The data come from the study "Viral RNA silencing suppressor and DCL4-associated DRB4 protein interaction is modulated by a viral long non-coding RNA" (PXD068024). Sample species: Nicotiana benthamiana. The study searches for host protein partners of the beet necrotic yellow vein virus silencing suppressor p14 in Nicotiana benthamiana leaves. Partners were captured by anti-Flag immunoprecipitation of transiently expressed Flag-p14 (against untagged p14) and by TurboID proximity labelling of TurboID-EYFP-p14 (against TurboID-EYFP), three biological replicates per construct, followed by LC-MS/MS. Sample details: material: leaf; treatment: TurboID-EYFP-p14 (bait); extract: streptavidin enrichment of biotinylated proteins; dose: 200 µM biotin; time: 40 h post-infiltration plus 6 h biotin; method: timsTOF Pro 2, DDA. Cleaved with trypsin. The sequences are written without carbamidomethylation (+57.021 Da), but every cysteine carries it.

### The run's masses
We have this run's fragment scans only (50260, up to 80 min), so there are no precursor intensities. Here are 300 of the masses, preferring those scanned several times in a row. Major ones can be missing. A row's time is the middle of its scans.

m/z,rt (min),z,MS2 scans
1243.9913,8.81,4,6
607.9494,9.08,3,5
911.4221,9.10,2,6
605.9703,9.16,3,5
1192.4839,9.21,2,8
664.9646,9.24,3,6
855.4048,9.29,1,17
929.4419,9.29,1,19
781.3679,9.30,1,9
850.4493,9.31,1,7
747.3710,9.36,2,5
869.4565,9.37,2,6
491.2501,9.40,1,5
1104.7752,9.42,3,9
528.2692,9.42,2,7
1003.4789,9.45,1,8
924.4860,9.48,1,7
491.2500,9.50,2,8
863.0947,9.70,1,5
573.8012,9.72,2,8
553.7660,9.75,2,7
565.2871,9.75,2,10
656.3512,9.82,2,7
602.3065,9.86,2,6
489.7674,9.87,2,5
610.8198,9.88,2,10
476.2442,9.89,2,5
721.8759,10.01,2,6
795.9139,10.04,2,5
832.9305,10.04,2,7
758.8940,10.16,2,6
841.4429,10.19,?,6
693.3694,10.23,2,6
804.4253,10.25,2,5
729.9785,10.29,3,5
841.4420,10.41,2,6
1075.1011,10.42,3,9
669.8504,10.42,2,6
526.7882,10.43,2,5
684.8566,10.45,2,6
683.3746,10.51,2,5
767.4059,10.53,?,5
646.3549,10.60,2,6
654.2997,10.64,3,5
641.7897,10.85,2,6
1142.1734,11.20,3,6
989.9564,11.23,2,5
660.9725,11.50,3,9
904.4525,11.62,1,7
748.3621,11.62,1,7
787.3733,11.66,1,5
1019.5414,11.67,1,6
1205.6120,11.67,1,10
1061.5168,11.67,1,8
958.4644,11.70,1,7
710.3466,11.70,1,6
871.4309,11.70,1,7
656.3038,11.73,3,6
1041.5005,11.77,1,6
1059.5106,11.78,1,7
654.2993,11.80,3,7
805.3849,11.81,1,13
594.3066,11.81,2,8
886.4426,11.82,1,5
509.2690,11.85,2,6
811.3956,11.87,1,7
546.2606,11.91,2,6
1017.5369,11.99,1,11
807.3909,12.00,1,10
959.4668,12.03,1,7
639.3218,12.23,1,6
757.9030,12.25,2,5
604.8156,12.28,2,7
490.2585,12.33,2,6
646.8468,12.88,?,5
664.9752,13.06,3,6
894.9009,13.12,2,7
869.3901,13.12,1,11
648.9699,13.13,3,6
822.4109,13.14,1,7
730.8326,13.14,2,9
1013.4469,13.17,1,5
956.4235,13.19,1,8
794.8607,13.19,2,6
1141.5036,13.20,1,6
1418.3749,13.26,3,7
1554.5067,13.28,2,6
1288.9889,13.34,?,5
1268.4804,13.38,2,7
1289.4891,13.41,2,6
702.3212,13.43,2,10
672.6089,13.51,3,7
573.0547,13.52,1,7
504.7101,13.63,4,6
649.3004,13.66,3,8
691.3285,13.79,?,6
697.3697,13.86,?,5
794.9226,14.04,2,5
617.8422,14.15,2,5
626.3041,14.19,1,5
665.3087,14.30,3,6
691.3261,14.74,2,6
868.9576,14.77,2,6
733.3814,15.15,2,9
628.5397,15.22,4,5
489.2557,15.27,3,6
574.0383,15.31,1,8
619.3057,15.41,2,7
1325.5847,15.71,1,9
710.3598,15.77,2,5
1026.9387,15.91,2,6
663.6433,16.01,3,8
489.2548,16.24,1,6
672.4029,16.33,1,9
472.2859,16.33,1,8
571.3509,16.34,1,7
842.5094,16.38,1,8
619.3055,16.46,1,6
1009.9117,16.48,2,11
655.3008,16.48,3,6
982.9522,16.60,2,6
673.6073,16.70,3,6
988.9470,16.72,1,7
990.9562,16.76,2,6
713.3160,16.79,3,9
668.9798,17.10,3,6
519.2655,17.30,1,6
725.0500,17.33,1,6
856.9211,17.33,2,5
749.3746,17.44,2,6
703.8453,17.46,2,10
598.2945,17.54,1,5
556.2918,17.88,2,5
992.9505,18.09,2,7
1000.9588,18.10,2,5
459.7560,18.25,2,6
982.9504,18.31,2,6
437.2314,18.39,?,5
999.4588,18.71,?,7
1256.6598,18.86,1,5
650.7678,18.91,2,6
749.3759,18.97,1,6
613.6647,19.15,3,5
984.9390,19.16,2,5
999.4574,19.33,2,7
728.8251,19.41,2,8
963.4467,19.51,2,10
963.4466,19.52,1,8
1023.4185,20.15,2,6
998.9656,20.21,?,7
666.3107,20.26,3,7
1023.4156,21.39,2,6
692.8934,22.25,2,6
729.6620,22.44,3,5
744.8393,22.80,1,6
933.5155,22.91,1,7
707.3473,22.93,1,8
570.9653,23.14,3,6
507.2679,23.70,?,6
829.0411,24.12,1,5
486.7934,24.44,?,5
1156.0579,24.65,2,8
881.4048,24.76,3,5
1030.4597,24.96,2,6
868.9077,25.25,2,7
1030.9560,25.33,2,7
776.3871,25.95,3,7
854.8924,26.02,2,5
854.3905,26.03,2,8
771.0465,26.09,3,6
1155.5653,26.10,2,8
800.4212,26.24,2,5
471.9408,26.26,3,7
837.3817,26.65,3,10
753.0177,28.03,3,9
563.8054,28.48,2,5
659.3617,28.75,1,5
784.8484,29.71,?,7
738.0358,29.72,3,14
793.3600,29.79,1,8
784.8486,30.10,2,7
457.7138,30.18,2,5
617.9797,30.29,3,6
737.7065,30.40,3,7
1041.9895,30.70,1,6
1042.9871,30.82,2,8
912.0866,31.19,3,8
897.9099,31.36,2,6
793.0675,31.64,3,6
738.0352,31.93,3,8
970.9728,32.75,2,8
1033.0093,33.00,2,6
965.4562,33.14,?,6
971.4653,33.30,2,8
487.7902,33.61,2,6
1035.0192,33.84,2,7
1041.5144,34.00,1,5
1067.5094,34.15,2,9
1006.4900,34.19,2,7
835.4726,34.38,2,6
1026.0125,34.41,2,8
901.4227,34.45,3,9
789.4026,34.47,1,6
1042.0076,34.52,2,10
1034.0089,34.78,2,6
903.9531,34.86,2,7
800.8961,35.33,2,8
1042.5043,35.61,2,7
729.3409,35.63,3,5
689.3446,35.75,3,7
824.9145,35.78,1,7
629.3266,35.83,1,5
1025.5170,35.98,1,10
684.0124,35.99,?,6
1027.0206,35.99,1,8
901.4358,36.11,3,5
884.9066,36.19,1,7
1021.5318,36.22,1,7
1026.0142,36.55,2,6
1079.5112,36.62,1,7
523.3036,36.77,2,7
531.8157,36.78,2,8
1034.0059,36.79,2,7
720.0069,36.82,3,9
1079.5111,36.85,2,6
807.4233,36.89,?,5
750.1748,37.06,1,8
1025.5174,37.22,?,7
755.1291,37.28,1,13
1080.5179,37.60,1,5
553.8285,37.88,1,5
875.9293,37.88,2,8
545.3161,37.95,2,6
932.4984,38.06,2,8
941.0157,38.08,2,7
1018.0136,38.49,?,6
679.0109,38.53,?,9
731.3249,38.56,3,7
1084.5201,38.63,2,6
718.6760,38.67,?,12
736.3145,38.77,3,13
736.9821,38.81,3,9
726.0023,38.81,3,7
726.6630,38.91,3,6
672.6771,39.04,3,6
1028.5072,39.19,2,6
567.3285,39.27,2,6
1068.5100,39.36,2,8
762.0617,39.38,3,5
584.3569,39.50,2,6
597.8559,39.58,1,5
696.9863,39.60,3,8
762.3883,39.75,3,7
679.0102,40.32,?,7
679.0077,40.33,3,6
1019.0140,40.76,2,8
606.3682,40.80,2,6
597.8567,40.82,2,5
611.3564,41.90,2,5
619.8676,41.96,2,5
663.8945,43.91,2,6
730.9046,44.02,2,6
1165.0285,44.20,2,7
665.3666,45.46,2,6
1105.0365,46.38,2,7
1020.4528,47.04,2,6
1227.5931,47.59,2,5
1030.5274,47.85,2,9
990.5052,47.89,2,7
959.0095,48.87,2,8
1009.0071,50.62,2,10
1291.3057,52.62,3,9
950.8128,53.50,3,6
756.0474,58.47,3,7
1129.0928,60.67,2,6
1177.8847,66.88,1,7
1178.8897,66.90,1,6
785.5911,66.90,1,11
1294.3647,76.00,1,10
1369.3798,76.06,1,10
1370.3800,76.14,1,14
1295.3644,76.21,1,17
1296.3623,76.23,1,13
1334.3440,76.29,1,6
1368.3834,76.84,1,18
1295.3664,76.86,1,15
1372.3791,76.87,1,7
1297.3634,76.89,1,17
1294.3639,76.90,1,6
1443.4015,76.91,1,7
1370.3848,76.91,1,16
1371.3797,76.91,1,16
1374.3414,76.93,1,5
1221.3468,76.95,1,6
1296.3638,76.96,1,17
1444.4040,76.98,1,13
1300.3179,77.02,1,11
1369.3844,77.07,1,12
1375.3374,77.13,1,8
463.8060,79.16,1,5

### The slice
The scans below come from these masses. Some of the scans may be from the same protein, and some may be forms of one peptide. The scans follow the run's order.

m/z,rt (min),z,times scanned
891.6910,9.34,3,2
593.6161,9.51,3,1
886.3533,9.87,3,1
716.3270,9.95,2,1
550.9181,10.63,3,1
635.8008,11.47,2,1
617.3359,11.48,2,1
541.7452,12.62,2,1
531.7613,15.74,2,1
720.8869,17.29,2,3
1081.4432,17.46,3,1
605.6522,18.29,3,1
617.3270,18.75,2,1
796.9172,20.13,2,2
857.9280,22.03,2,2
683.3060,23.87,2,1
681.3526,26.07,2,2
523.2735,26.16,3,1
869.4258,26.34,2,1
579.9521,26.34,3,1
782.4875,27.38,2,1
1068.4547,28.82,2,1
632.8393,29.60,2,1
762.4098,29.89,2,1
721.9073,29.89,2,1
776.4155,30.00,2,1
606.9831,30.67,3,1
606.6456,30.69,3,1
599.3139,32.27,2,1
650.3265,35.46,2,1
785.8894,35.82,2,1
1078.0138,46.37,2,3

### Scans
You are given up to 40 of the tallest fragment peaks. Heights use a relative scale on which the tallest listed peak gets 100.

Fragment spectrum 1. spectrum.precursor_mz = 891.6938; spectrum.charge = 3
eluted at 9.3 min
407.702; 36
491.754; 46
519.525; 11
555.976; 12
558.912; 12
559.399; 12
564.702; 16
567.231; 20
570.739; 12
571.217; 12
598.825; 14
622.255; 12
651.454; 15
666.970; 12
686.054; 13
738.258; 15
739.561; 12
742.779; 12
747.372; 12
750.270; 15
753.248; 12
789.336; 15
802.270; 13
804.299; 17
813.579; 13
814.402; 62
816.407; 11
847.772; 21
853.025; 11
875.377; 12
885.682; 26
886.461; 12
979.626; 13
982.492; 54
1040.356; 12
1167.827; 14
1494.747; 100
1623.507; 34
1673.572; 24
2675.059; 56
Peaks accounted for:
  814.402 y_10
  407.702 y_10++
  982.492 y_12 +PA
  491.754 y_12++
  1040.356 b_11-NH3
  1673.572 b_17-H2O
  885.682 precursor-H2O+++
Proposed peptide: MYQGAGGDM(diox)GGAM(ox)DDDAPAPSGGSGAGPK, probability 0.20; else M(ox)YQGAGGDMGGAM(diox)DDDAPAPSGGSGAGPK, probability 0.10; else M(ox)YQGAGGDM(diox)GGAMDDDAPAPSGGSGAGPK, probability 0.10; else none of these, probability 0.60
The peaks do not settle the modification site.
Source protein: Heat shock cognate 70 kDa protein 2-like (LOC104233462, A0A1U7XDX7, Nicotiana sylvestris), if the peptide is right

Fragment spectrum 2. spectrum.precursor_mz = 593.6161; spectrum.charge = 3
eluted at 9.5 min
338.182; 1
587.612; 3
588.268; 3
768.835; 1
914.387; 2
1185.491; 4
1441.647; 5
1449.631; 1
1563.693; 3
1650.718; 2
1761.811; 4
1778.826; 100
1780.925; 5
Peaks accounted for:
  338.182 y_2 +YR
  914.387 y_8
  1563.693 y_14
  1650.718 y_15 +S
  1441.647 b_14
  587.612 precursor-H2O+++
  1778.826 precursor
Proposed peptide: KSLNDAVHSETSGDYR, probability 0.90
Source protein: Annexin (LOC107824389, A0A1S4CZP1, Nicotiana tabacum)

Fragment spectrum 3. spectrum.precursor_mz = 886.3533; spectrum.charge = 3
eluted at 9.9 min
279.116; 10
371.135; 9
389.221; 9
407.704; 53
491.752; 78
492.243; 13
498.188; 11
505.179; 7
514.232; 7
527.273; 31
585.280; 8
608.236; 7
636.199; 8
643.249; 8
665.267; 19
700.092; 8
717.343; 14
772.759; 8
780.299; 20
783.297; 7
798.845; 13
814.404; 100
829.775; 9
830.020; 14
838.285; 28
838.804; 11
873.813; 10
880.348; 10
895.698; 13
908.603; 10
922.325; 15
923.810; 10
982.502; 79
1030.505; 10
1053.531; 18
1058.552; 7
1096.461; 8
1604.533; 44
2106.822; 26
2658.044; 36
Peaks accounted for:
  717.343 y_9
  814.404 y_10 +P
  407.704 y_10++
  982.502 y_12 +PA
  491.752 y_12++
  1053.531 y_13 +A
  527.273 y_13++
  2106.822 y_24
  665.267 b_7
  780.299 b_8 +D
  1604.533 b_16
  880.348 precursor-H2O+++
Proposed peptide: MYQGAGGDM(ox)GGAM(ox)DDDAPAPSGGSGAGPK, probability 0.90
Source protein: Heat shock cognate 70 kDa protein 2-like (LOC104233462, A0A1U7XDX7, Nicotiana sylvestris)

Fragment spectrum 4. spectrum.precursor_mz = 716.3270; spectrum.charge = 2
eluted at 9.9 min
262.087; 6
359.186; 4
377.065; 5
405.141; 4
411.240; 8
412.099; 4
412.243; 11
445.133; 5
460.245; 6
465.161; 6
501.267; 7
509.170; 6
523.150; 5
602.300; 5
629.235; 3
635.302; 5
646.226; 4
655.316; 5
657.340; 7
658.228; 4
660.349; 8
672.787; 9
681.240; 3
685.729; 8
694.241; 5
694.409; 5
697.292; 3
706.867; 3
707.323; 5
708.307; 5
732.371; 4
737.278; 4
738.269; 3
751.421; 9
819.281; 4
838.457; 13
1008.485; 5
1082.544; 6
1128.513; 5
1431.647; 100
Peaks accounted for:
  411.240 y_3 +VHR
  694.409 y_6 +PSV
  751.421 y_7 +G
  838.457 y_8 +S
  1082.544 y_10 +DE
  465.161 b_4
  681.240 b_6 +ES
  738.269 b_7 +G
  707.323 precursor-H2O++
Proposed peptide: ADYDESGPSVVHR, probability 0.99
Source protein: Actin-related protein 7 (LOC104232416, A0A1U7XBT3, Nicotiana sylvestris)

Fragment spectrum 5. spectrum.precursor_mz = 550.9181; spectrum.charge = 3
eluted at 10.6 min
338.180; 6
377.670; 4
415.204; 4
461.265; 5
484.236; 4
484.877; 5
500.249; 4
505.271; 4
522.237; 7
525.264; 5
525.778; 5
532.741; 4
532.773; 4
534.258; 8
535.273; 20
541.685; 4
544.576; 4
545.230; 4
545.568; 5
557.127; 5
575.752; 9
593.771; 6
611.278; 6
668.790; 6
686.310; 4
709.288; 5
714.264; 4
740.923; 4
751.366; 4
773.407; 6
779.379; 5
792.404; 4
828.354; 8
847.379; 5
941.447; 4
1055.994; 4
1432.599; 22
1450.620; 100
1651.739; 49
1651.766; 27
Peaks accounted for:
  338.180 y_2 +YR
  575.752 y_10++
  611.278 y_11++ +A
  668.790 y_12++ +D
  1450.620 y_13 +N
  1432.599 y_13-H2O
Proposed peptide: SLNDAVHSETSGDYR, probability 0.90
Source protein: Annexin (LOC107824389, A0A1S4CZP1, Nicotiana tabacum)

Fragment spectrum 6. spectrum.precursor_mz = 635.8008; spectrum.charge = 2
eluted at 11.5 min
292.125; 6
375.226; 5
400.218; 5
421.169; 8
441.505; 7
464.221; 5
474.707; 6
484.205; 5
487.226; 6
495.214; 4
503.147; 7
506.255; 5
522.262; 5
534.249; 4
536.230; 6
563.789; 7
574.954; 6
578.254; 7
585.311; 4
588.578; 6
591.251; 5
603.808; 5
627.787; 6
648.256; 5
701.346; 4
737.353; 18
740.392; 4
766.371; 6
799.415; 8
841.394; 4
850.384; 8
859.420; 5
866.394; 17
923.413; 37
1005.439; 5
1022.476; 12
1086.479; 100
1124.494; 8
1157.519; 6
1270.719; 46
Peaks accounted for:
  375.226 y_3 +LDK
  522.262 y_4 +M(ox)
  737.353 y_6 +SQ
  866.394 y_7 +E
  923.413 y_8 +G
  1086.479 y_9 +Y
  1157.519 y_10 +A
  534.249 b_5
  1124.494 b_10
  859.420 y_8-CH4SO
  1022.476 y_9-CH4SO
  603.808 precursor-CH4SO++
Proposed peptide: LAYGESQM(ox)LDK, probability 0.99
Source protein: V-type proton ATPase subunit (LOC104237547, A0A1U7XD85, Nicotiana sylvestris)

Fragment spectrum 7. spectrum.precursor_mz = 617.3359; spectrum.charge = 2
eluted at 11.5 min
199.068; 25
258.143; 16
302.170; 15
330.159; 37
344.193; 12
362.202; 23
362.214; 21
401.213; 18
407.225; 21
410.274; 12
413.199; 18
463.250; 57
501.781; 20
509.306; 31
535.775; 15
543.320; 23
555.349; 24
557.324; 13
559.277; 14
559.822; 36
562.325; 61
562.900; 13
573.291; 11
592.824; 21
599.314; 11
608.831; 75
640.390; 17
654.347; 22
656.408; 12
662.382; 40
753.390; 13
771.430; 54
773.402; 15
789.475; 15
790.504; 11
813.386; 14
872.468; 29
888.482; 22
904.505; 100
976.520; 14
Peaks accounted for:
  362.202 y_3 +SQK
  463.250 y_4 +T
  562.325 y_5 +V
  789.475 y_7 +KV
  904.505 y_8 +D
  509.306 y_9++ +L
  559.822 y_10++ +T
  573.291 b_5
  771.430 b_7 +VV
  872.468 b_8 +T
  258.143 y_2-NH3
  344.193 y_3-H2O
  199.068 b_2-H2O
  654.347 b_6-H2O
  535.775 b_10-NH3++
  302.170 a_3
  608.831 precursor-NH3++
Proposed peptide: DTLDKVVTSQK, probability 0.99
Source protein: Monothiol glutaredoxin-S7, chloroplastic (LOC104228894, A0A1U7WMD1, Nicotiana sylvestris)

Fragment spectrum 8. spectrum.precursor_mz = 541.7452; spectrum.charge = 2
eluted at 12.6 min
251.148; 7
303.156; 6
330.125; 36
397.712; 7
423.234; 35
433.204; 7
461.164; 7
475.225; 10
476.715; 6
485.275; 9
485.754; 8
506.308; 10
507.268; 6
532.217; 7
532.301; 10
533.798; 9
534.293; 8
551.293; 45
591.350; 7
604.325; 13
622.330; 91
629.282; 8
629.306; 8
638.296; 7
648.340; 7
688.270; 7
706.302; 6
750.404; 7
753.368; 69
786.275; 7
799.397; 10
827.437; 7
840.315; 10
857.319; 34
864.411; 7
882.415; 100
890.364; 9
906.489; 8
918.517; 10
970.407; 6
Peaks accounted for:
  423.234 y_3 +TFR
  551.293 y_4 +Q
  622.330 y_5 +A
  753.368 y_6 +M
  882.415 y_7 +E
  330.125 b_3 +AEE
  461.164 b_4 +M
  604.325 y_5-H2O
  303.156 y_5-NH3++
  864.411 y_7-H2O
  433.204 y_7-NH3++
  890.364 b_8-H2O
Proposed peptide: AEEMAQTFR, probability 0.99
Source protein: Small ribosomal subunit protein bS1c (LOC104248747, A0A1U7YJQ4, Nicotiana sylvestris)

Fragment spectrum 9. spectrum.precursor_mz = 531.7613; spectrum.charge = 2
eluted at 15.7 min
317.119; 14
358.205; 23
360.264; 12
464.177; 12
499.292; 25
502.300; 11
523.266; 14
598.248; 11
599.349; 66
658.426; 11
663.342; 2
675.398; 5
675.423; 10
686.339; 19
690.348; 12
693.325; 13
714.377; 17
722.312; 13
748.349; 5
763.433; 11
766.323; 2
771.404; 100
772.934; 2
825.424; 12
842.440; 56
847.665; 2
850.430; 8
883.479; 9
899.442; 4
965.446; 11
Peaks accounted for:
  502.300 y_4
  599.349 y_5 +P
  714.377 y_6 +D
  771.404 y_7 +G
  842.440 y_8 +A
  464.177 b_5
  825.424 y_8-NH3
Proposed peptide: GYAGDPLVDR, probability 0.99
Source protein: Probable carboxylesterase 8 (LOC104211337, A0A1U7URG2, Nicotiana sylvestris)

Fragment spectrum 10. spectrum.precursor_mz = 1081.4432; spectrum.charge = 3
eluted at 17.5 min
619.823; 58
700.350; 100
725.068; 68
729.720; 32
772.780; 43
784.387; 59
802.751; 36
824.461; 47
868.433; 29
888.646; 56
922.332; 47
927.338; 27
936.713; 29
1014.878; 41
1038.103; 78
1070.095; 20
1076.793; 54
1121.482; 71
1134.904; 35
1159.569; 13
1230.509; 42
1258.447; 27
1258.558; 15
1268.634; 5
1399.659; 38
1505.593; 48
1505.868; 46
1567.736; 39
Peaks accounted for:
  1399.659 y_15
  700.350 y_15++
  1567.736 y_17 +PA
  784.387 y_17++
  927.338 b_9
  1505.593 b_32++
  868.433 y_8-H2O
  1121.482 y_24-NH3++
Proposed peptide: M(ox)YQGAGGDMGGAM(ox)DDDAPAPSGGSGAGPKIEEVD, probability 0.30; else MYQGAGGDM(ox)GGAM(ox)DDDAPAPSGGSGAGPKIEEVD, probability 0.20; else M(ox)YQGAGGDM(ox)GGAMDDDAPAPSGGSGAGPKIEEVD, probability 0.05; else none of these, probability 0.45
The peaks do not settle the modification site.
Source protein: Heat shock cognate 70 kDa protein 2-like (LOC104233462, A0A1U7XDX7, Nicotiana sylvestris), if the peptide is right

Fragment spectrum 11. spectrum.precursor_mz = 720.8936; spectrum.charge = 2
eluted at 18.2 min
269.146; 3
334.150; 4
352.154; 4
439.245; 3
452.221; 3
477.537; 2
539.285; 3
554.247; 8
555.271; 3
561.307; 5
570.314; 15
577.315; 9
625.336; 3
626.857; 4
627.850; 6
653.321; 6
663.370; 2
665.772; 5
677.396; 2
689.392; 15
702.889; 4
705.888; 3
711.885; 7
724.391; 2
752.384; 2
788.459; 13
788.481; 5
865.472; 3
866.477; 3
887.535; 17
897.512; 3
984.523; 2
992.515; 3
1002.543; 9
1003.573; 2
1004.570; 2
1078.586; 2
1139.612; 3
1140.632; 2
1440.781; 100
Peaks accounted for:
  689.392 y_7
  788.459 y_8 +V
  887.535 y_9 +V
  1002.543 y_10 +D
  1139.612 y_11 +H
  570.314 y_11++
  626.857 y_12++ +I
  554.247 b_5
  653.321 b_6 +V
  752.384 b_7 +V
  865.472 b_8 +L
  1078.586 b_11 +VGG
  561.307 y_11-H2O++
  1003.573 b_10-H2O
  724.391 a_7
  711.885 precursor-H2O++
  1440.781 precursor
  866.477 b_8 M+1
  1004.570 b_10-H2O M+1
Proposed peptide: STIHDVVLVGGSTR, probability 0.99
Source protein: Heat shock cognate 70 kDa protein 2-like (LOC104233462, A0A1U7XDX7, Nicotiana sylvestris)

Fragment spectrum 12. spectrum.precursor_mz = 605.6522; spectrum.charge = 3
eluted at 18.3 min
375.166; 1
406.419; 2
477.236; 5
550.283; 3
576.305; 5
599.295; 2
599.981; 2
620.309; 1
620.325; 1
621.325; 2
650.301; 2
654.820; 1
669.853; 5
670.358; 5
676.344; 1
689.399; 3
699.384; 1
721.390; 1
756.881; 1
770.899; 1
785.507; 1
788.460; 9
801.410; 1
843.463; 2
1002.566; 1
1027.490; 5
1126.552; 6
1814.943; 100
Against scan 11, the neutral mass is about 374.16 Da heavier. Shared peaks include that scan's y_7, y_8 and y_10. Moved by the same mass: that scan's b_6 to 1027.490 (b_9 here), b_7 to 1126.552 (b_10 here).
Peaks accounted for:
  477.236 y_5
  576.305 y_6 +V
  689.399 y_7 +L
  788.460 y_8 +V
  1002.566 y_10 +DV
  375.166 b_3 +MDK
  676.344 b_6 +STI
  1027.490 b_9 +HDV
  1126.552 b_10 +V
  620.325 b_11++ +L
  669.853 b_12++ +V
  599.981 precursor-NH3+++
  1814.943 precursor
  670.358 b_12++ M+1
Proposed peptide: MDKSTIHDVVLVGGSTR, probability 0.90
Source protein: Heat shock cognate 70 kDa protein 2-like (LOC104233462, A0A1U7XDX7, Nicotiana sylvestris)

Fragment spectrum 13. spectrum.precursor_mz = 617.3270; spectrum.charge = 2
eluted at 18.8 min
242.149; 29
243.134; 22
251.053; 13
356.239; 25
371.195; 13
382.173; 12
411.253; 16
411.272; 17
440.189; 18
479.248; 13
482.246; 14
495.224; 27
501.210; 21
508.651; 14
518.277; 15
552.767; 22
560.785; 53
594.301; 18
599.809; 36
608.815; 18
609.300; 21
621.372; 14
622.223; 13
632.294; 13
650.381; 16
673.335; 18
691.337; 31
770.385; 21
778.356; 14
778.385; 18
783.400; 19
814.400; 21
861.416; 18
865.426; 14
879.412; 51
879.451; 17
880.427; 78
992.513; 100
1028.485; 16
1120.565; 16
Peaks accounted for:
  495.224 y_4
  594.301 y_5 +V
  691.337 y_6 +P
  778.385 y_7 +S
  879.412 y_8 +T
  992.513 y_9 +L
  1120.565 y_10 +Q
  560.785 y_10++
  242.149 b_2 +LQ
  673.335 y_6-H2O
  861.416 y_8-H2O
  608.815 precursor-NH3++
Proposed peptide: LQLTSPVCTSK, probability 0.99
Source protein: protein-synthesizing GTPase (LOC104231338, A0A1U7X6U9, Nicotiana sylvestris)

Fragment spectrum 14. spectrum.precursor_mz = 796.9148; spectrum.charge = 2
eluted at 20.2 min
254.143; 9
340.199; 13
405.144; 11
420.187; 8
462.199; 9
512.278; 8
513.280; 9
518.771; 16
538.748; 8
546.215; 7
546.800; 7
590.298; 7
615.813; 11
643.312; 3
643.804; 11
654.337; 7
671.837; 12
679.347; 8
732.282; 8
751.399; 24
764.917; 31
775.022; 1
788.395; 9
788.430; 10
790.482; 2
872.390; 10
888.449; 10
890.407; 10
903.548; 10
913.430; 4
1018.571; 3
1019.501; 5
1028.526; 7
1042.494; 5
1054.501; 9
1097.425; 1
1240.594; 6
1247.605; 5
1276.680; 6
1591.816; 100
Peaks accounted for:
  790.482 y_7
  903.548 y_8 +L
  1018.571 y_9 +D
  890.407 b_8
  872.390 b_8-H2O
  764.917 precursor-CH4SO++
  788.395 precursor-NH3++
Proposed peptide: GLM(ox)EQDLSKLDVTK, probability 0.65; else none of these, probability 0.35
Source protein: protein-synthesizing GTPase (LOC104231338, A0A1U7X6U9, Nicotiana sylvestris), if the peptide is right

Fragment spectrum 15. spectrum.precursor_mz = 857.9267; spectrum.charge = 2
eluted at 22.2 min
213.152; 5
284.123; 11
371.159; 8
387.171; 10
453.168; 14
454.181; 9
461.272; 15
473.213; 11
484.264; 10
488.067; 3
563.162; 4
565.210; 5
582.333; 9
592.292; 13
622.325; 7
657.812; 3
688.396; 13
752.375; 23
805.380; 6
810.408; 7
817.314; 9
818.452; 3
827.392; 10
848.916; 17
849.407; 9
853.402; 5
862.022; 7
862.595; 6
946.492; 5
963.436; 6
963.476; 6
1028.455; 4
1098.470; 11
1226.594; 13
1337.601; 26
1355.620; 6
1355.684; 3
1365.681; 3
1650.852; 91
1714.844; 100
Peaks accounted for:
  622.325 y_5
  1098.470 y_9
  1226.594 y_10 +K
  1355.620 y_11 +E
  688.396 b_6
  946.492 b_8 +EE
  1337.601 y_11-H2O
  848.916 precursor-H2O++
  849.407 precursor-NH3++
  1714.844 precursor
Proposed peptide: LVFEKAEEM(ox)AQTFR, probability 0.90
Source protein: Small ribosomal subunit protein bS1c (LOC104248747, A0A1U7YJQ4, Nicotiana sylvestris)

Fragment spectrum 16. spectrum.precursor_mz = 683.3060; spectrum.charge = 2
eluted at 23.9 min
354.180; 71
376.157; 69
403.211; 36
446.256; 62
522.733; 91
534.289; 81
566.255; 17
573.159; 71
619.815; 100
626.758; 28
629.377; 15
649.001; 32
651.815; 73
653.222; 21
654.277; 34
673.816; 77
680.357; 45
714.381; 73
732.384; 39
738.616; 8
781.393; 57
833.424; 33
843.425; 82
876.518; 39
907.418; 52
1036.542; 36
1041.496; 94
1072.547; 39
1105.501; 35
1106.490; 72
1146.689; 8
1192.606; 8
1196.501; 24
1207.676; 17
Peaks accounted for:
  446.256 y_4
  680.357 y_6 +FS
  843.425 y_7 +Y
  1105.501 y_9 +DM(ox)
  626.758 y_10++ +M(ox)
  376.157 b_3 +LM(ox)D
Proposed peptide: LM(ox)DM(ox)YFSGLEK, probability 0.99
Source protein: Uncharacterized protein LOC104217764 (LOC104217764, A0A1U7VE98, Nicotiana sylvestris)

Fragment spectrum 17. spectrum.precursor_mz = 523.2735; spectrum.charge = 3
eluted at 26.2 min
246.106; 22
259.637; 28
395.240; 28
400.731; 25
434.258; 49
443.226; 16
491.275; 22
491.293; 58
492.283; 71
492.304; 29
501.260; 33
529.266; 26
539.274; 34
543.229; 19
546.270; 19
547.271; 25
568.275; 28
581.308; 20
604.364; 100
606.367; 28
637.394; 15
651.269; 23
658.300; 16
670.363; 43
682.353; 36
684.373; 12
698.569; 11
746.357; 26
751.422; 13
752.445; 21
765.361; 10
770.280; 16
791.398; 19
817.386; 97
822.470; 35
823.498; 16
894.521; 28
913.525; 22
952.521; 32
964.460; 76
Peaks accounted for:
  434.258 y_4
  491.275 y_5 +G
  604.364 y_6 +L
  751.422 y_7 +F
  822.470 y_8 +A
  546.270 b_4
  746.357 b_6 +AE
  817.386 b_7 +A
  964.460 b_8 +F
  539.274 b_9++ +L
  682.353 b_6-CH4SO
  246.106 int(GST)
Proposed peptide: M(ox)REIAEAFLGSTVK, probability 0.90
Source protein: Heat shock cognate 70 kDa protein 2-like (LOC104233462, A0A1U7XDX7, Nicotiana sylvestris)

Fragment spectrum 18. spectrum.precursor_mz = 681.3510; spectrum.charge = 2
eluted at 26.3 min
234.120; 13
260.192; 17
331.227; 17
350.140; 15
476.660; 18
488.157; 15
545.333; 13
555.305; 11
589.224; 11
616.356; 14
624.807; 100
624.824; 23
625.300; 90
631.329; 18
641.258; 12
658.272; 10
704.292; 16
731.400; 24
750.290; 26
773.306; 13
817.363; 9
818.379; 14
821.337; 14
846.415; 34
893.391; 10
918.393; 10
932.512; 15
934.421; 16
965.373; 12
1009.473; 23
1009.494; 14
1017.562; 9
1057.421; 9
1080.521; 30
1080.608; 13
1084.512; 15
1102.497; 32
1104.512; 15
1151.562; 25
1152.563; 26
Peaks accounted for:
  260.192 y_2 +IK
  545.333 y_5 +VDA
  616.356 y_6 +A
  731.400 y_7 +D
  846.415 y_8 +D
  1009.494 y_9 +Y
  1080.521 y_10 +A
  1151.562 y_11 +A
  624.807 y_12++ +P
  817.363 b_8
  1102.497 b_11 +VDA
  1084.512 b_11-H2O
  1152.563 y_11 M+1
Proposed peptide: LPAAYDDAVDAIK, probability 0.99
Source protein: Probable carboxylesterase 8 (LOC104211337, A0A1U7URG2, Nicotiana sylvestris)

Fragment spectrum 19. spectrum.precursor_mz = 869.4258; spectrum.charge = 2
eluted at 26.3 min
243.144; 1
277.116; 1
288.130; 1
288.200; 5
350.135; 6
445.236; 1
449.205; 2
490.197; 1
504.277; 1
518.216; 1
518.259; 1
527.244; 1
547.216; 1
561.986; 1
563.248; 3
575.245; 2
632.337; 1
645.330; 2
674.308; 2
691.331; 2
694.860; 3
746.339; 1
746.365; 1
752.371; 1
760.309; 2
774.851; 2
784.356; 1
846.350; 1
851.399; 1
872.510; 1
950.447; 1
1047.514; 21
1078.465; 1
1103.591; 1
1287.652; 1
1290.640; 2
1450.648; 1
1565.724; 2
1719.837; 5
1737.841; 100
Peaks accounted for:
  288.200 y_2 +IR
  518.259 y_4 +DD
  746.365 y_6 +EV
  950.447 y_8 +GF
  1047.514 y_9 +P
  645.330 y_11++ +NK
  694.860 y_12++ +V
  752.371 y_13++ +D
  350.135 b_3 +SFD
  449.205 b_4 +V
  563.248 b_5 +N
  691.331 b_6 +K
  1450.648 b_13
  674.308 b_6-NH3
  1737.841 precursor
Proposed peptide: SFDVNKPGFEVDDIR, probability 0.99
Source protein: protein-synthesizing GTPase (LOC104231338, A0A1U7X6U9, Nicotiana sylvestris)

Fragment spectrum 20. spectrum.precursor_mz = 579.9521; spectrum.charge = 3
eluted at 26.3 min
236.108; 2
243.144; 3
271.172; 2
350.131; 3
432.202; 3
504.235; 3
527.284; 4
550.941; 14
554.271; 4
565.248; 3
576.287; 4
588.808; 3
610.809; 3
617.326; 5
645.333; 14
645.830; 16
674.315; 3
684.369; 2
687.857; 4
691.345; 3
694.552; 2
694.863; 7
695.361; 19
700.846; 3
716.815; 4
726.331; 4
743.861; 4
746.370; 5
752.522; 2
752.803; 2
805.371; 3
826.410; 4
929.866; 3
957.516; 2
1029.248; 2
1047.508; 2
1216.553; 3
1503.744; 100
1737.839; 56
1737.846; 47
Same neutral mass as scan 19, at another charge and at about the same time. Shared peaks include scan 19's b_3, b_6, y_6, y_9, y_11++ and y_12++.
Peaks accounted for:
  617.326 y_5
  746.370 y_6 +E
  1047.508 y_9 +PGF
  645.333 y_11++ +NK
  694.863 y_12++ +V
  1503.744 y_13 +D
  550.941 y_14+++ +F
  350.131 b_3 +SFD
  691.345 b_6 +VNK
  610.809 b_11++
  271.172 y_2-NH3
  743.861 y_13-NH3++
  674.315 b_6-NH3
  716.815 b_13-H2O++
  1737.846 precursor
  243.144 int(NK)
  645.830 y_11++ M+1
Proposed peptide: SFDVNKPGFEVDDIR, probability 0.99
Source protein: protein-synthesizing GTPase (LOC104231338, A0A1U7X6U9, Nicotiana sylvestris)

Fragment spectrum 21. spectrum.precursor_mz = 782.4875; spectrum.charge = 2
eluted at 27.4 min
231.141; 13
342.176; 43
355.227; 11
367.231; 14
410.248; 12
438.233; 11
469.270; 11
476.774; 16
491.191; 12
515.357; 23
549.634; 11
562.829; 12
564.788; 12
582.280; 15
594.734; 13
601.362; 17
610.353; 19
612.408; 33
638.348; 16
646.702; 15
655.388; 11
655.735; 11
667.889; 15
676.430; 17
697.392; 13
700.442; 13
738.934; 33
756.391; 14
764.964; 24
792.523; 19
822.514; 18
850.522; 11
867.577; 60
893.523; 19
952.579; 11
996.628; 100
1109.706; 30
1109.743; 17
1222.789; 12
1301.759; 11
Peaks accounted for:
  515.357 y_5
  612.408 y_6 +P
  867.577 y_8 +VR
  996.628 y_9 +E
  1109.706 y_10 +I
  1222.789 y_11 +L
  342.176 b_3 +VNQ
  697.392 b_6 +LIE
  476.774 b_8++ +VR
  610.353 b_11++ +PGI
  438.233 b_4-NH3
  601.362 b_11-H2O++
  1301.759 b_12-NH3
  367.231 int(PGIV)
  410.248 int(VRPG)
Proposed peptide: VNQLIEVRPGIVVK, probability 0.99
Source protein: protein-synthesizing GTPase (LOC104231338, A0A1U7X6U9, Nicotiana sylvestris)

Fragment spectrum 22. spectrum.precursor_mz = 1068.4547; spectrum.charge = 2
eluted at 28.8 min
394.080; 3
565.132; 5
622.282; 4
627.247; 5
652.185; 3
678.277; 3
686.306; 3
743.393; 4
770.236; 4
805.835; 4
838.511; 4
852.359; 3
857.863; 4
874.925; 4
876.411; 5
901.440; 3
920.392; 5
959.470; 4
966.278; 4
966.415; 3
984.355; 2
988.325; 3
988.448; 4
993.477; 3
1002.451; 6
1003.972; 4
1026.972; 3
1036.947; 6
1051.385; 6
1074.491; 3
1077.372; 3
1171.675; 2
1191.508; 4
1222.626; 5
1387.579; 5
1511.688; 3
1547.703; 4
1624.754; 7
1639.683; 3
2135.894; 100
Peaks accounted for: no assignments
Proposed peptide: unknown

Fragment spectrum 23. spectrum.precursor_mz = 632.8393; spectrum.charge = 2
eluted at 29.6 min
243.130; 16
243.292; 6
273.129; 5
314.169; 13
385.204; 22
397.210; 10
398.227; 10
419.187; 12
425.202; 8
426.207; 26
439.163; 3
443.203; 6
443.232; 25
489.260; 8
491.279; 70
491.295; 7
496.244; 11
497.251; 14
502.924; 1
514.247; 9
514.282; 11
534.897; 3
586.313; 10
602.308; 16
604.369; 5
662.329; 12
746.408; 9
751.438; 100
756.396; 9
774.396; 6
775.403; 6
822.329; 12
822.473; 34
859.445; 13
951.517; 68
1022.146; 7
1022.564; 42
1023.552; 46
Against scan 17, this peptide measures about 303.13 Da lighter. Recurring here: that scan's y_5, y_6, y_7 and y_8. Shifted by that mass: that scan's b_4 to 243.130 (b_2 here), b_7 to 514.247 (b_5 here).
Peaks accounted for:
  491.279 y_5
  604.369 y_6 +L
  751.438 y_7 +F
  822.473 y_8 +A
  951.517 y_9 +E
  1022.564 y_10 +A
  243.130 b_2 +EI
  314.169 b_3 +A
  514.247 b_5 +EA
  774.396 b_7 +FL
  425.202 b_4-H2O
  496.244 b_5-H2O
  756.396 b_7-H2O
  746.408 a_7
  385.204 int(IAEA)
Proposed peptide: EIAEAFLGSTVK, probability 0.99
Source protein: Heat shock cognate 70 kDa protein 2-like (LOC104233462, A0A1U7XDX7, Nicotiana sylvestris)

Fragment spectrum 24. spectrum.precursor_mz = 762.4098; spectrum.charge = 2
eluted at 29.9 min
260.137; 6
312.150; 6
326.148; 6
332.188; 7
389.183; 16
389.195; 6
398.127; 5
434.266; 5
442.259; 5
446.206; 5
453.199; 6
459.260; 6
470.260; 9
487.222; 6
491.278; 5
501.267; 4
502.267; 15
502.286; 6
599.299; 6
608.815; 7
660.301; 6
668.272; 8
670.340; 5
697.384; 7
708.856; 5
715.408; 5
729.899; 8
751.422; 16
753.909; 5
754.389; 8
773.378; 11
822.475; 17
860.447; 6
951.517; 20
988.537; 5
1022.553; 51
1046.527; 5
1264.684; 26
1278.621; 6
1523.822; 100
Compared with scan 23, the neutral mass is about 259.14 Da heavier. Shared peaks include scan 23's y_5, y_7, y_8, y_9 and y_10. Shifted by that mass: scan 23's b_2 to 502.267 (b_4 here), b_5 to 773.378 (b_7 here).
Peaks accounted for:
  434.266 y_4
  491.278 y_5 +G
  751.422 y_7 +FL
  822.475 y_8 +A
  951.517 y_9 +E
  1022.553 y_10 +A
  1264.684 y_12 +EI
  389.183 b_3 +MKE
  502.267 b_4 +I
  773.378 b_7 +AEA
  1278.621 b_12
  753.909 precursor-NH3++
Proposed peptide: MKEIAEAFLGSTVK, probability 0.99
Source protein: a variant or close relative of Heat shock cognate 70 kDa protein 2-like (LOC104233462, A0A1U7XDX7, Nicotiana sylvestris)

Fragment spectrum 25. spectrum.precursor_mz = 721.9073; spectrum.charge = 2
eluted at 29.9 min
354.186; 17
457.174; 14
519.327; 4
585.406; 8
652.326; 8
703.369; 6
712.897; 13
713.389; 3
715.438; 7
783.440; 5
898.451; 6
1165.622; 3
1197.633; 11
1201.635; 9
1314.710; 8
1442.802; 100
Peaks accounted for:
  715.438 y_6
  1201.635 y_10
  1314.710 y_11 +I
  1197.633 b_10
  712.897 precursor-H2O++
  713.389 precursor-NH3++
  1442.802 precursor
Proposed peptide: KIDEEILQEVVK, probability 0.90
Source protein: non-specific serine/threonine protein kinase (LOC104220174, A0A1U7VSF4, Nicotiana sylvestris)

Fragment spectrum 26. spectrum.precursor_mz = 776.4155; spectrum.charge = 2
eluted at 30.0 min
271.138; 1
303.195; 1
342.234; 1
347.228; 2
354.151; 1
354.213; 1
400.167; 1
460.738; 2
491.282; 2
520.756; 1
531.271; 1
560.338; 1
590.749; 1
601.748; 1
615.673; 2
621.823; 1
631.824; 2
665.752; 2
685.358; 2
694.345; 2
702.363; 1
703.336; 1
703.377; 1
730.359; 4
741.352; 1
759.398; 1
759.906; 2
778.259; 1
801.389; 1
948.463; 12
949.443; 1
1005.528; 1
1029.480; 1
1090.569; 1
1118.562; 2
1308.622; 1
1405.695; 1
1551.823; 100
Against scan 17, this peptide measures about 15.98 Da lighter. Shared peaks include that scan's y_5. Shifted by that mass, divided by the ion's charge: that scan's b_6 to 730.359, b_7 to 801.389, b_8 to 948.463, b_9++ to 531.271.
Peaks accounted for:
  347.228 y_3 +TVK
  491.282 y_5 +GS
  730.359 b_6
  801.389 b_7 +A
  948.463 b_8 +F
  531.271 b_9++ +L
  1118.562 b_10 +G
  1405.695 b_13 +STV
  1005.528 y_10-NH3
  400.167 b_3-NH3
  694.345 b_13-H2O++
  702.363 a_6
  1090.569 a_10
  1551.823 precursor
Proposed peptide: MREIAEAFLGSTVK, probability 0.99
Source protein: Heat shock cognate 70 kDa protein 2-like (LOC104233462, A0A1U7XDX7, Nicotiana sylvestris)

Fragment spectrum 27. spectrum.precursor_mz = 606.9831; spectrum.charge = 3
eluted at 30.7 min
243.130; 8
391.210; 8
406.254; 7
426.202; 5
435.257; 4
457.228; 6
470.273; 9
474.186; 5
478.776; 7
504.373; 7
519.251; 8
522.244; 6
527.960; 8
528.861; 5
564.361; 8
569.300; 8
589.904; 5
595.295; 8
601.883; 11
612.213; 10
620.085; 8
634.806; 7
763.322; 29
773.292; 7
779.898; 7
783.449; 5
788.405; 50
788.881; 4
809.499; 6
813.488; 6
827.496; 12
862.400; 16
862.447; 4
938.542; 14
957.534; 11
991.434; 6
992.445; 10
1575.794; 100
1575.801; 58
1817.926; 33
Peaks accounted for:
  519.251 y_4
  763.322 y_6 +DE
  991.434 y_8 +EV
  1575.801 y_13
  788.405 y_13++
  827.496 b_7
  478.776 b_8++ +E
  779.898 y_13-NH3++
  435.257 b_4-H2O
  809.499 b_7-H2O
  938.542 b_8-H2O
  1817.926 precursor
  474.186 int(EEQS)
  992.445 y_8 M+1
Proposed peptide: ELPLKFVEVDEEQSR via the M+1 peak, probability 0.90
Source protein: Small ribosomal subunit protein bS1c (LOC104248747, A0A1U7YJQ4, Nicotiana sylvestris)

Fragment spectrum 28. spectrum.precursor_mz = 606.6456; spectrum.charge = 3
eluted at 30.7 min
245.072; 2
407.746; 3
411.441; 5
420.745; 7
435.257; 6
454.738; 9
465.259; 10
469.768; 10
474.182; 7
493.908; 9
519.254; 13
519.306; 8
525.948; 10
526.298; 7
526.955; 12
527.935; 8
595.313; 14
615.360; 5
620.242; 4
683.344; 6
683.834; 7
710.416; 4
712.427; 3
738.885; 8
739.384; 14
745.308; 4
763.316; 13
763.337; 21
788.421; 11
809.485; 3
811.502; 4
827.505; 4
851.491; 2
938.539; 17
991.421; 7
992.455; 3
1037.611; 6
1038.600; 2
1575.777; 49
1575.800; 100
Peaks accounted for:
  519.254 y_4
  763.316 y_6 +DE
  991.421 y_8 +EV
  683.344 y_11++ +KFV
  1575.800 y_13 +PL
  827.505 b_7
  745.308 y_6-H2O
  435.257 b_4-H2O
  710.416 b_6-H2O
  809.485 b_7-H2O
  938.539 b_8-H2O
  469.768 b_8-H2O++
  1037.611 b_9-H2O
  1038.600 b_9-NH3
  519.306 b_9-H2O++
  474.182 int(EEQS)
Proposed peptide: ELPLKFVEVDEEQSR, probability 0.90
Source protein: Small ribosomal subunit protein bS1c (LOC104248747, A0A1U7YJQ4, Nicotiana sylvestris)

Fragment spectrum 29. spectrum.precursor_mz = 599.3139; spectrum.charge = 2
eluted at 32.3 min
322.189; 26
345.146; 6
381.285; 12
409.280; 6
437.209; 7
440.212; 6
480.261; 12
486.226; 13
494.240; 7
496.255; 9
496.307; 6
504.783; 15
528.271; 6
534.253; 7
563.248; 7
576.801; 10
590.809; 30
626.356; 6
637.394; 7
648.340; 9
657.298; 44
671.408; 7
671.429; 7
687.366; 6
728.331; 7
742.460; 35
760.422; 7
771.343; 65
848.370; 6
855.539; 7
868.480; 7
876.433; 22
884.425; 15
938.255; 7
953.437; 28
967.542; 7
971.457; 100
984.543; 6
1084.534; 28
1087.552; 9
Peaks accounted for:
  322.189 y_2 +FR
  437.209 y_3 +D
  494.240 y_4 +G
  657.298 y_5 +Y
  771.343 y_6 +N
  884.425 y_7 +L
  971.457 y_8 +S
  486.226 y_8++
  1084.534 y_9 +L
  876.433 b_8
  953.437 y_8-H2O
  534.253 y_9-NH3++
  409.280 b_4-H2O
  687.366 b_6-NH3
  590.809 precursor-NH3++
Proposed peptide: ILSLNYGDFR, probability 0.99
Source protein: a variant or close relative of G3BP-like protein isoform X1 (LOC104245478, A0A1U7Y5J2, Nicotiana sylvestris)

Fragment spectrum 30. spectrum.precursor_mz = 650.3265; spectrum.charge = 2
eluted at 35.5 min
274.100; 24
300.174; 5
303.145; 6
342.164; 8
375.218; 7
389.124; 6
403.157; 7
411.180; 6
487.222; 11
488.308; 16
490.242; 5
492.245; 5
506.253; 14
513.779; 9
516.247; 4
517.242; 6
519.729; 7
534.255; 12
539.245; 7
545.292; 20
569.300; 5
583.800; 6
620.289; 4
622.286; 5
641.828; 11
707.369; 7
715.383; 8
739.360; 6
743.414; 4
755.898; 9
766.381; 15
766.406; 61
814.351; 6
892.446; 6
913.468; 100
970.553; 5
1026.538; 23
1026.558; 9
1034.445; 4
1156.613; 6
Peaks accounted for:
  375.218 y_3 +VEK
  488.308 y_4 +I
  766.406 y_6 +DY
  913.468 y_7 +F
  1026.558 y_8 +L
  513.779 y_8++
  274.100 b_3 +SGE
  534.255 b_5 +LF
  569.300 y_9-H2O++
  516.247 b_5-H2O
Proposed peptide: SGELFDYIVEK, probability 0.99
Source protein: non-specific serine/threonine protein kinase (LOC104220174, A0A1U7VSF4, Nicotiana sylvestris)

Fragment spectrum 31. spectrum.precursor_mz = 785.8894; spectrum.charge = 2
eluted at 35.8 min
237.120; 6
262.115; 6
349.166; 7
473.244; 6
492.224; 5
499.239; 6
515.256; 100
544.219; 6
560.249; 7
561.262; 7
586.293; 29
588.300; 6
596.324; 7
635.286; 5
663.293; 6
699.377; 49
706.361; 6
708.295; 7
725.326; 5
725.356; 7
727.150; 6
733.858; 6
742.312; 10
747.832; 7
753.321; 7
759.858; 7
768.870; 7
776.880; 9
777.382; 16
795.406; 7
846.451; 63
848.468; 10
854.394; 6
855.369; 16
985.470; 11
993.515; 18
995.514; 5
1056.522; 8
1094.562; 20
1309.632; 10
Peaks accounted for:
  515.256 y_4
  586.293 y_5 +A
  699.377 y_6 +L
  846.451 y_7 +F
  993.515 y_8 +F
  1094.562 y_9 +T
  1309.632 y_11 +SQ
  262.115 b_2 +NF
  725.326 b_6
  985.470 b_8 +FL
  1056.522 b_9 +A
  560.249 b_5-H2O
  708.295 b_6-NH3
  854.394 b_7-H2O
  855.369 b_7-NH3
  776.880 precursor-H2O++
  777.382 precursor-NH3++
Proposed peptide: NFSQTFFLAPQDR, probability 0.99
Source protein: G3BP-like protein isoform X1 (LOC104245478, A0A1U7Y5J2, Nicotiana sylvestris)

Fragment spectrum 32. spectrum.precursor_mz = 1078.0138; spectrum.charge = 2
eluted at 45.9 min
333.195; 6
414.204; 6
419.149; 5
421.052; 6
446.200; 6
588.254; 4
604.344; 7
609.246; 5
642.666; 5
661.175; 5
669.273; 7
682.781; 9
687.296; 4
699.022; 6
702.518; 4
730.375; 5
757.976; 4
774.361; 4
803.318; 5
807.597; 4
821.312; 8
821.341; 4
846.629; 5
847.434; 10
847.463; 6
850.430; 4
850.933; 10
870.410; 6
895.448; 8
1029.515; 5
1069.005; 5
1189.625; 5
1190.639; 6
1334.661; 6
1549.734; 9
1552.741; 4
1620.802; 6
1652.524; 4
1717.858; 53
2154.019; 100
Peaks accounted for: no assignments
Proposed peptide: not identified

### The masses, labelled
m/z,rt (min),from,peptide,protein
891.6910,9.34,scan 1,MYQGAGGDM(diox)GGAM(ox)DDDAPAPSGGSGAGPK (only a guess),"Heat shock cognate 70 kDa protein 2-like (A0A1U7XDX7), if the peptide is right"
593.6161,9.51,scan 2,KSLNDAVHSETSGDYR,Annexin (A0A1S4CZP1)
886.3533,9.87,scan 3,MYQGAGGDM(ox)GGAM(ox)DDDAPAPSGGSGAGPK,Heat shock cognate 70 kDa protein 2-like (A0A1U7XDX7)
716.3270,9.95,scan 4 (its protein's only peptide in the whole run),ADYDESGPSVVHR,Actin-related protein 7 (A0A1U7XBT3) (rests on one peptide)
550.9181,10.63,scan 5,SLNDAVHSETSGDYR,Annexin (A0A1S4CZP1)
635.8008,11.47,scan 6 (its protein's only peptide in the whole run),LAYGESQM(ox)LDK,V-type proton ATPase subunit (A0A1U7XD85) (rests on one peptide)
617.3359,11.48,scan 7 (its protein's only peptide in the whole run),DTLDKVVTSQK,"Monothiol glutaredoxin-S7, chloroplastic (A0A1U7WMD1) (rests on one peptide)"
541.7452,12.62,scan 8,AEEMAQTFR,Small ribosomal subunit protein bS1c (A0A1U7YJQ4)
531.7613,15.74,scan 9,GYAGDPLVDR,Probable carboxylesterase 8 (A0A1U7URG2)
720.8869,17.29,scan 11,STIHDVVLVGGSTR,Heat shock cognate 70 kDa protein 2-like (A0A1U7XDX7)
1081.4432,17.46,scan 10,M(ox)YQGAGGDMGGAM(ox)DDDAPAPSGGSGAGPKIEEVD (only a guess),"Heat shock cognate 70 kDa protein 2-like (A0A1U7XDX7), if the peptide is right"
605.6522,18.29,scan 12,MDKSTIHDVVLVGGSTR,Heat shock cognate 70 kDa protein 2-like (A0A1U7XDX7)
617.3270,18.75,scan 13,LQLTSPVCTSK,protein-synthesizing GTPase (A0A1U7X6U9)
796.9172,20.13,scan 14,GLM(ox)EQDLSKLDVTK (uncertain),"protein-synthesizing GTPase (A0A1U7X6U9), if the peptide is right"
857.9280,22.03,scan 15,LVFEKAEEM(ox)AQTFR,Small ribosomal subunit protein bS1c (A0A1U7YJQ4)
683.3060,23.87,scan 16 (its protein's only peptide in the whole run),LM(ox)DM(ox)YFSGLEK,Uncharacterized protein LOC104217764 (A0A1U7VE98) (rests on one peptide)
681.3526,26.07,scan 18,LPAAYDDAVDAIK,Probable carboxylesterase 8 (A0A1U7URG2)
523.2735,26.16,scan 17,M(ox)REIAEAFLGSTVK,Heat shock cognate 70 kDa protein 2-like (A0A1U7XDX7)
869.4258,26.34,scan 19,SFDVNKPGFEVDDIR,protein-synthesizing GTPase (A0A1U7X6U9)
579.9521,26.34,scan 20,SFDVNKPGFEVDDIR,protein-synthesizing GTPase (A0A1U7X6U9)
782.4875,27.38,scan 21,VNQLIEVRPGIVVK,protein-synthesizing GTPase (A0A1U7X6U9)
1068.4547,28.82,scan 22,not assigned,-
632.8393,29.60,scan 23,EIAEAFLGSTVK,Heat shock cognate 70 kDa protein 2-like (A0A1U7XDX7)
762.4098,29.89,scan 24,MKEIAEAFLGSTVK,a variant or close relative of Heat shock cognate 70 kDa protein 2-like (A0A1U7XDX7)
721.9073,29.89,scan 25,KIDEEILQEVVK,non-specific serine/threonine protein kinase (A0A1U7VSF4)
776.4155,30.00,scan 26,MREIAEAFLGSTVK,Heat shock cognate 70 kDa protein 2-like (A0A1U7XDX7)
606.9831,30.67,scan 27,ELPLKFVEVDEEQSR via the M+1 peak,Small ribosomal subunit protein bS1c (A0A1U7YJQ4)
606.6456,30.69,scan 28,ELPLKFVEVDEEQSR,Small ribosomal subunit protein bS1c (A0A1U7YJQ4)
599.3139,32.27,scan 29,ILSLNYGDFR,a variant or close relative of G3BP-like protein isoform X1 (A0A1U7Y5J2)
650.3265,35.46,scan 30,SGELFDYIVEK,non-specific serine/threonine protein kinase (A0A1U7VSF4)
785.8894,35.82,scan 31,NFSQTFFLAPQDR,G3BP-like protein isoform X1 (A0A1U7Y5J2)
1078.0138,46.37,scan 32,not assigned,-

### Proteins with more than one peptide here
- Scans 2 and 5: 2 peptides of Annexin (LOC107824389, A0A1S4CZP1, Nicotiana tabacum). These scans cover residues 290-305 of its 316 residues.
- Scans 3, 11, 12, 17, 23, 24 and 26: 6 peptides of Heat shock cognate 70 kDa protein 2-like (LOC104233462, A0A1U7XDX7, Nicotiana sylvestris) or of its close relatives. Scans 1 and 10 may belong here too.
- Scans 8, 15, 27 and 28: 3 peptides of Small ribosomal subunit protein bS1c (LOC104248747, A0A1U7YJQ4, Nicotiana sylvestris). These scans cover residues 234-248 and 350-363 of its 417 residues.
- Scans 9 and 18: 2 peptides of Probable carboxylesterase 8 (LOC104211337, A0A1U7URG2, Nicotiana sylvestris). These scans cover residues 130-142 and 272-281 of its 340 residues.
- Scans 13, 19, 20 and 21: 3 peptides of protein-synthesizing GTPase (LOC104231338, A0A1U7X6U9, Nicotiana sylvestris). These scans cover residues 253-267, 282-295 and 419-429 of its 464 residues. Scan 14 may belong here too.
- Scans 25 and 30: 2 peptides of non-specific serine/threonine protein kinase (LOC104220174, A0A1U7VSF4, Nicotiana sylvestris). These scans cover residues 101-111 and 292-303 of its 514 residues.
- Scans 29 and 31: 2 peptides of G3BP-like protein isoform X1 (LOC104245478, A0A1U7Y5J2, Nicotiana sylvestris) or of its close relatives.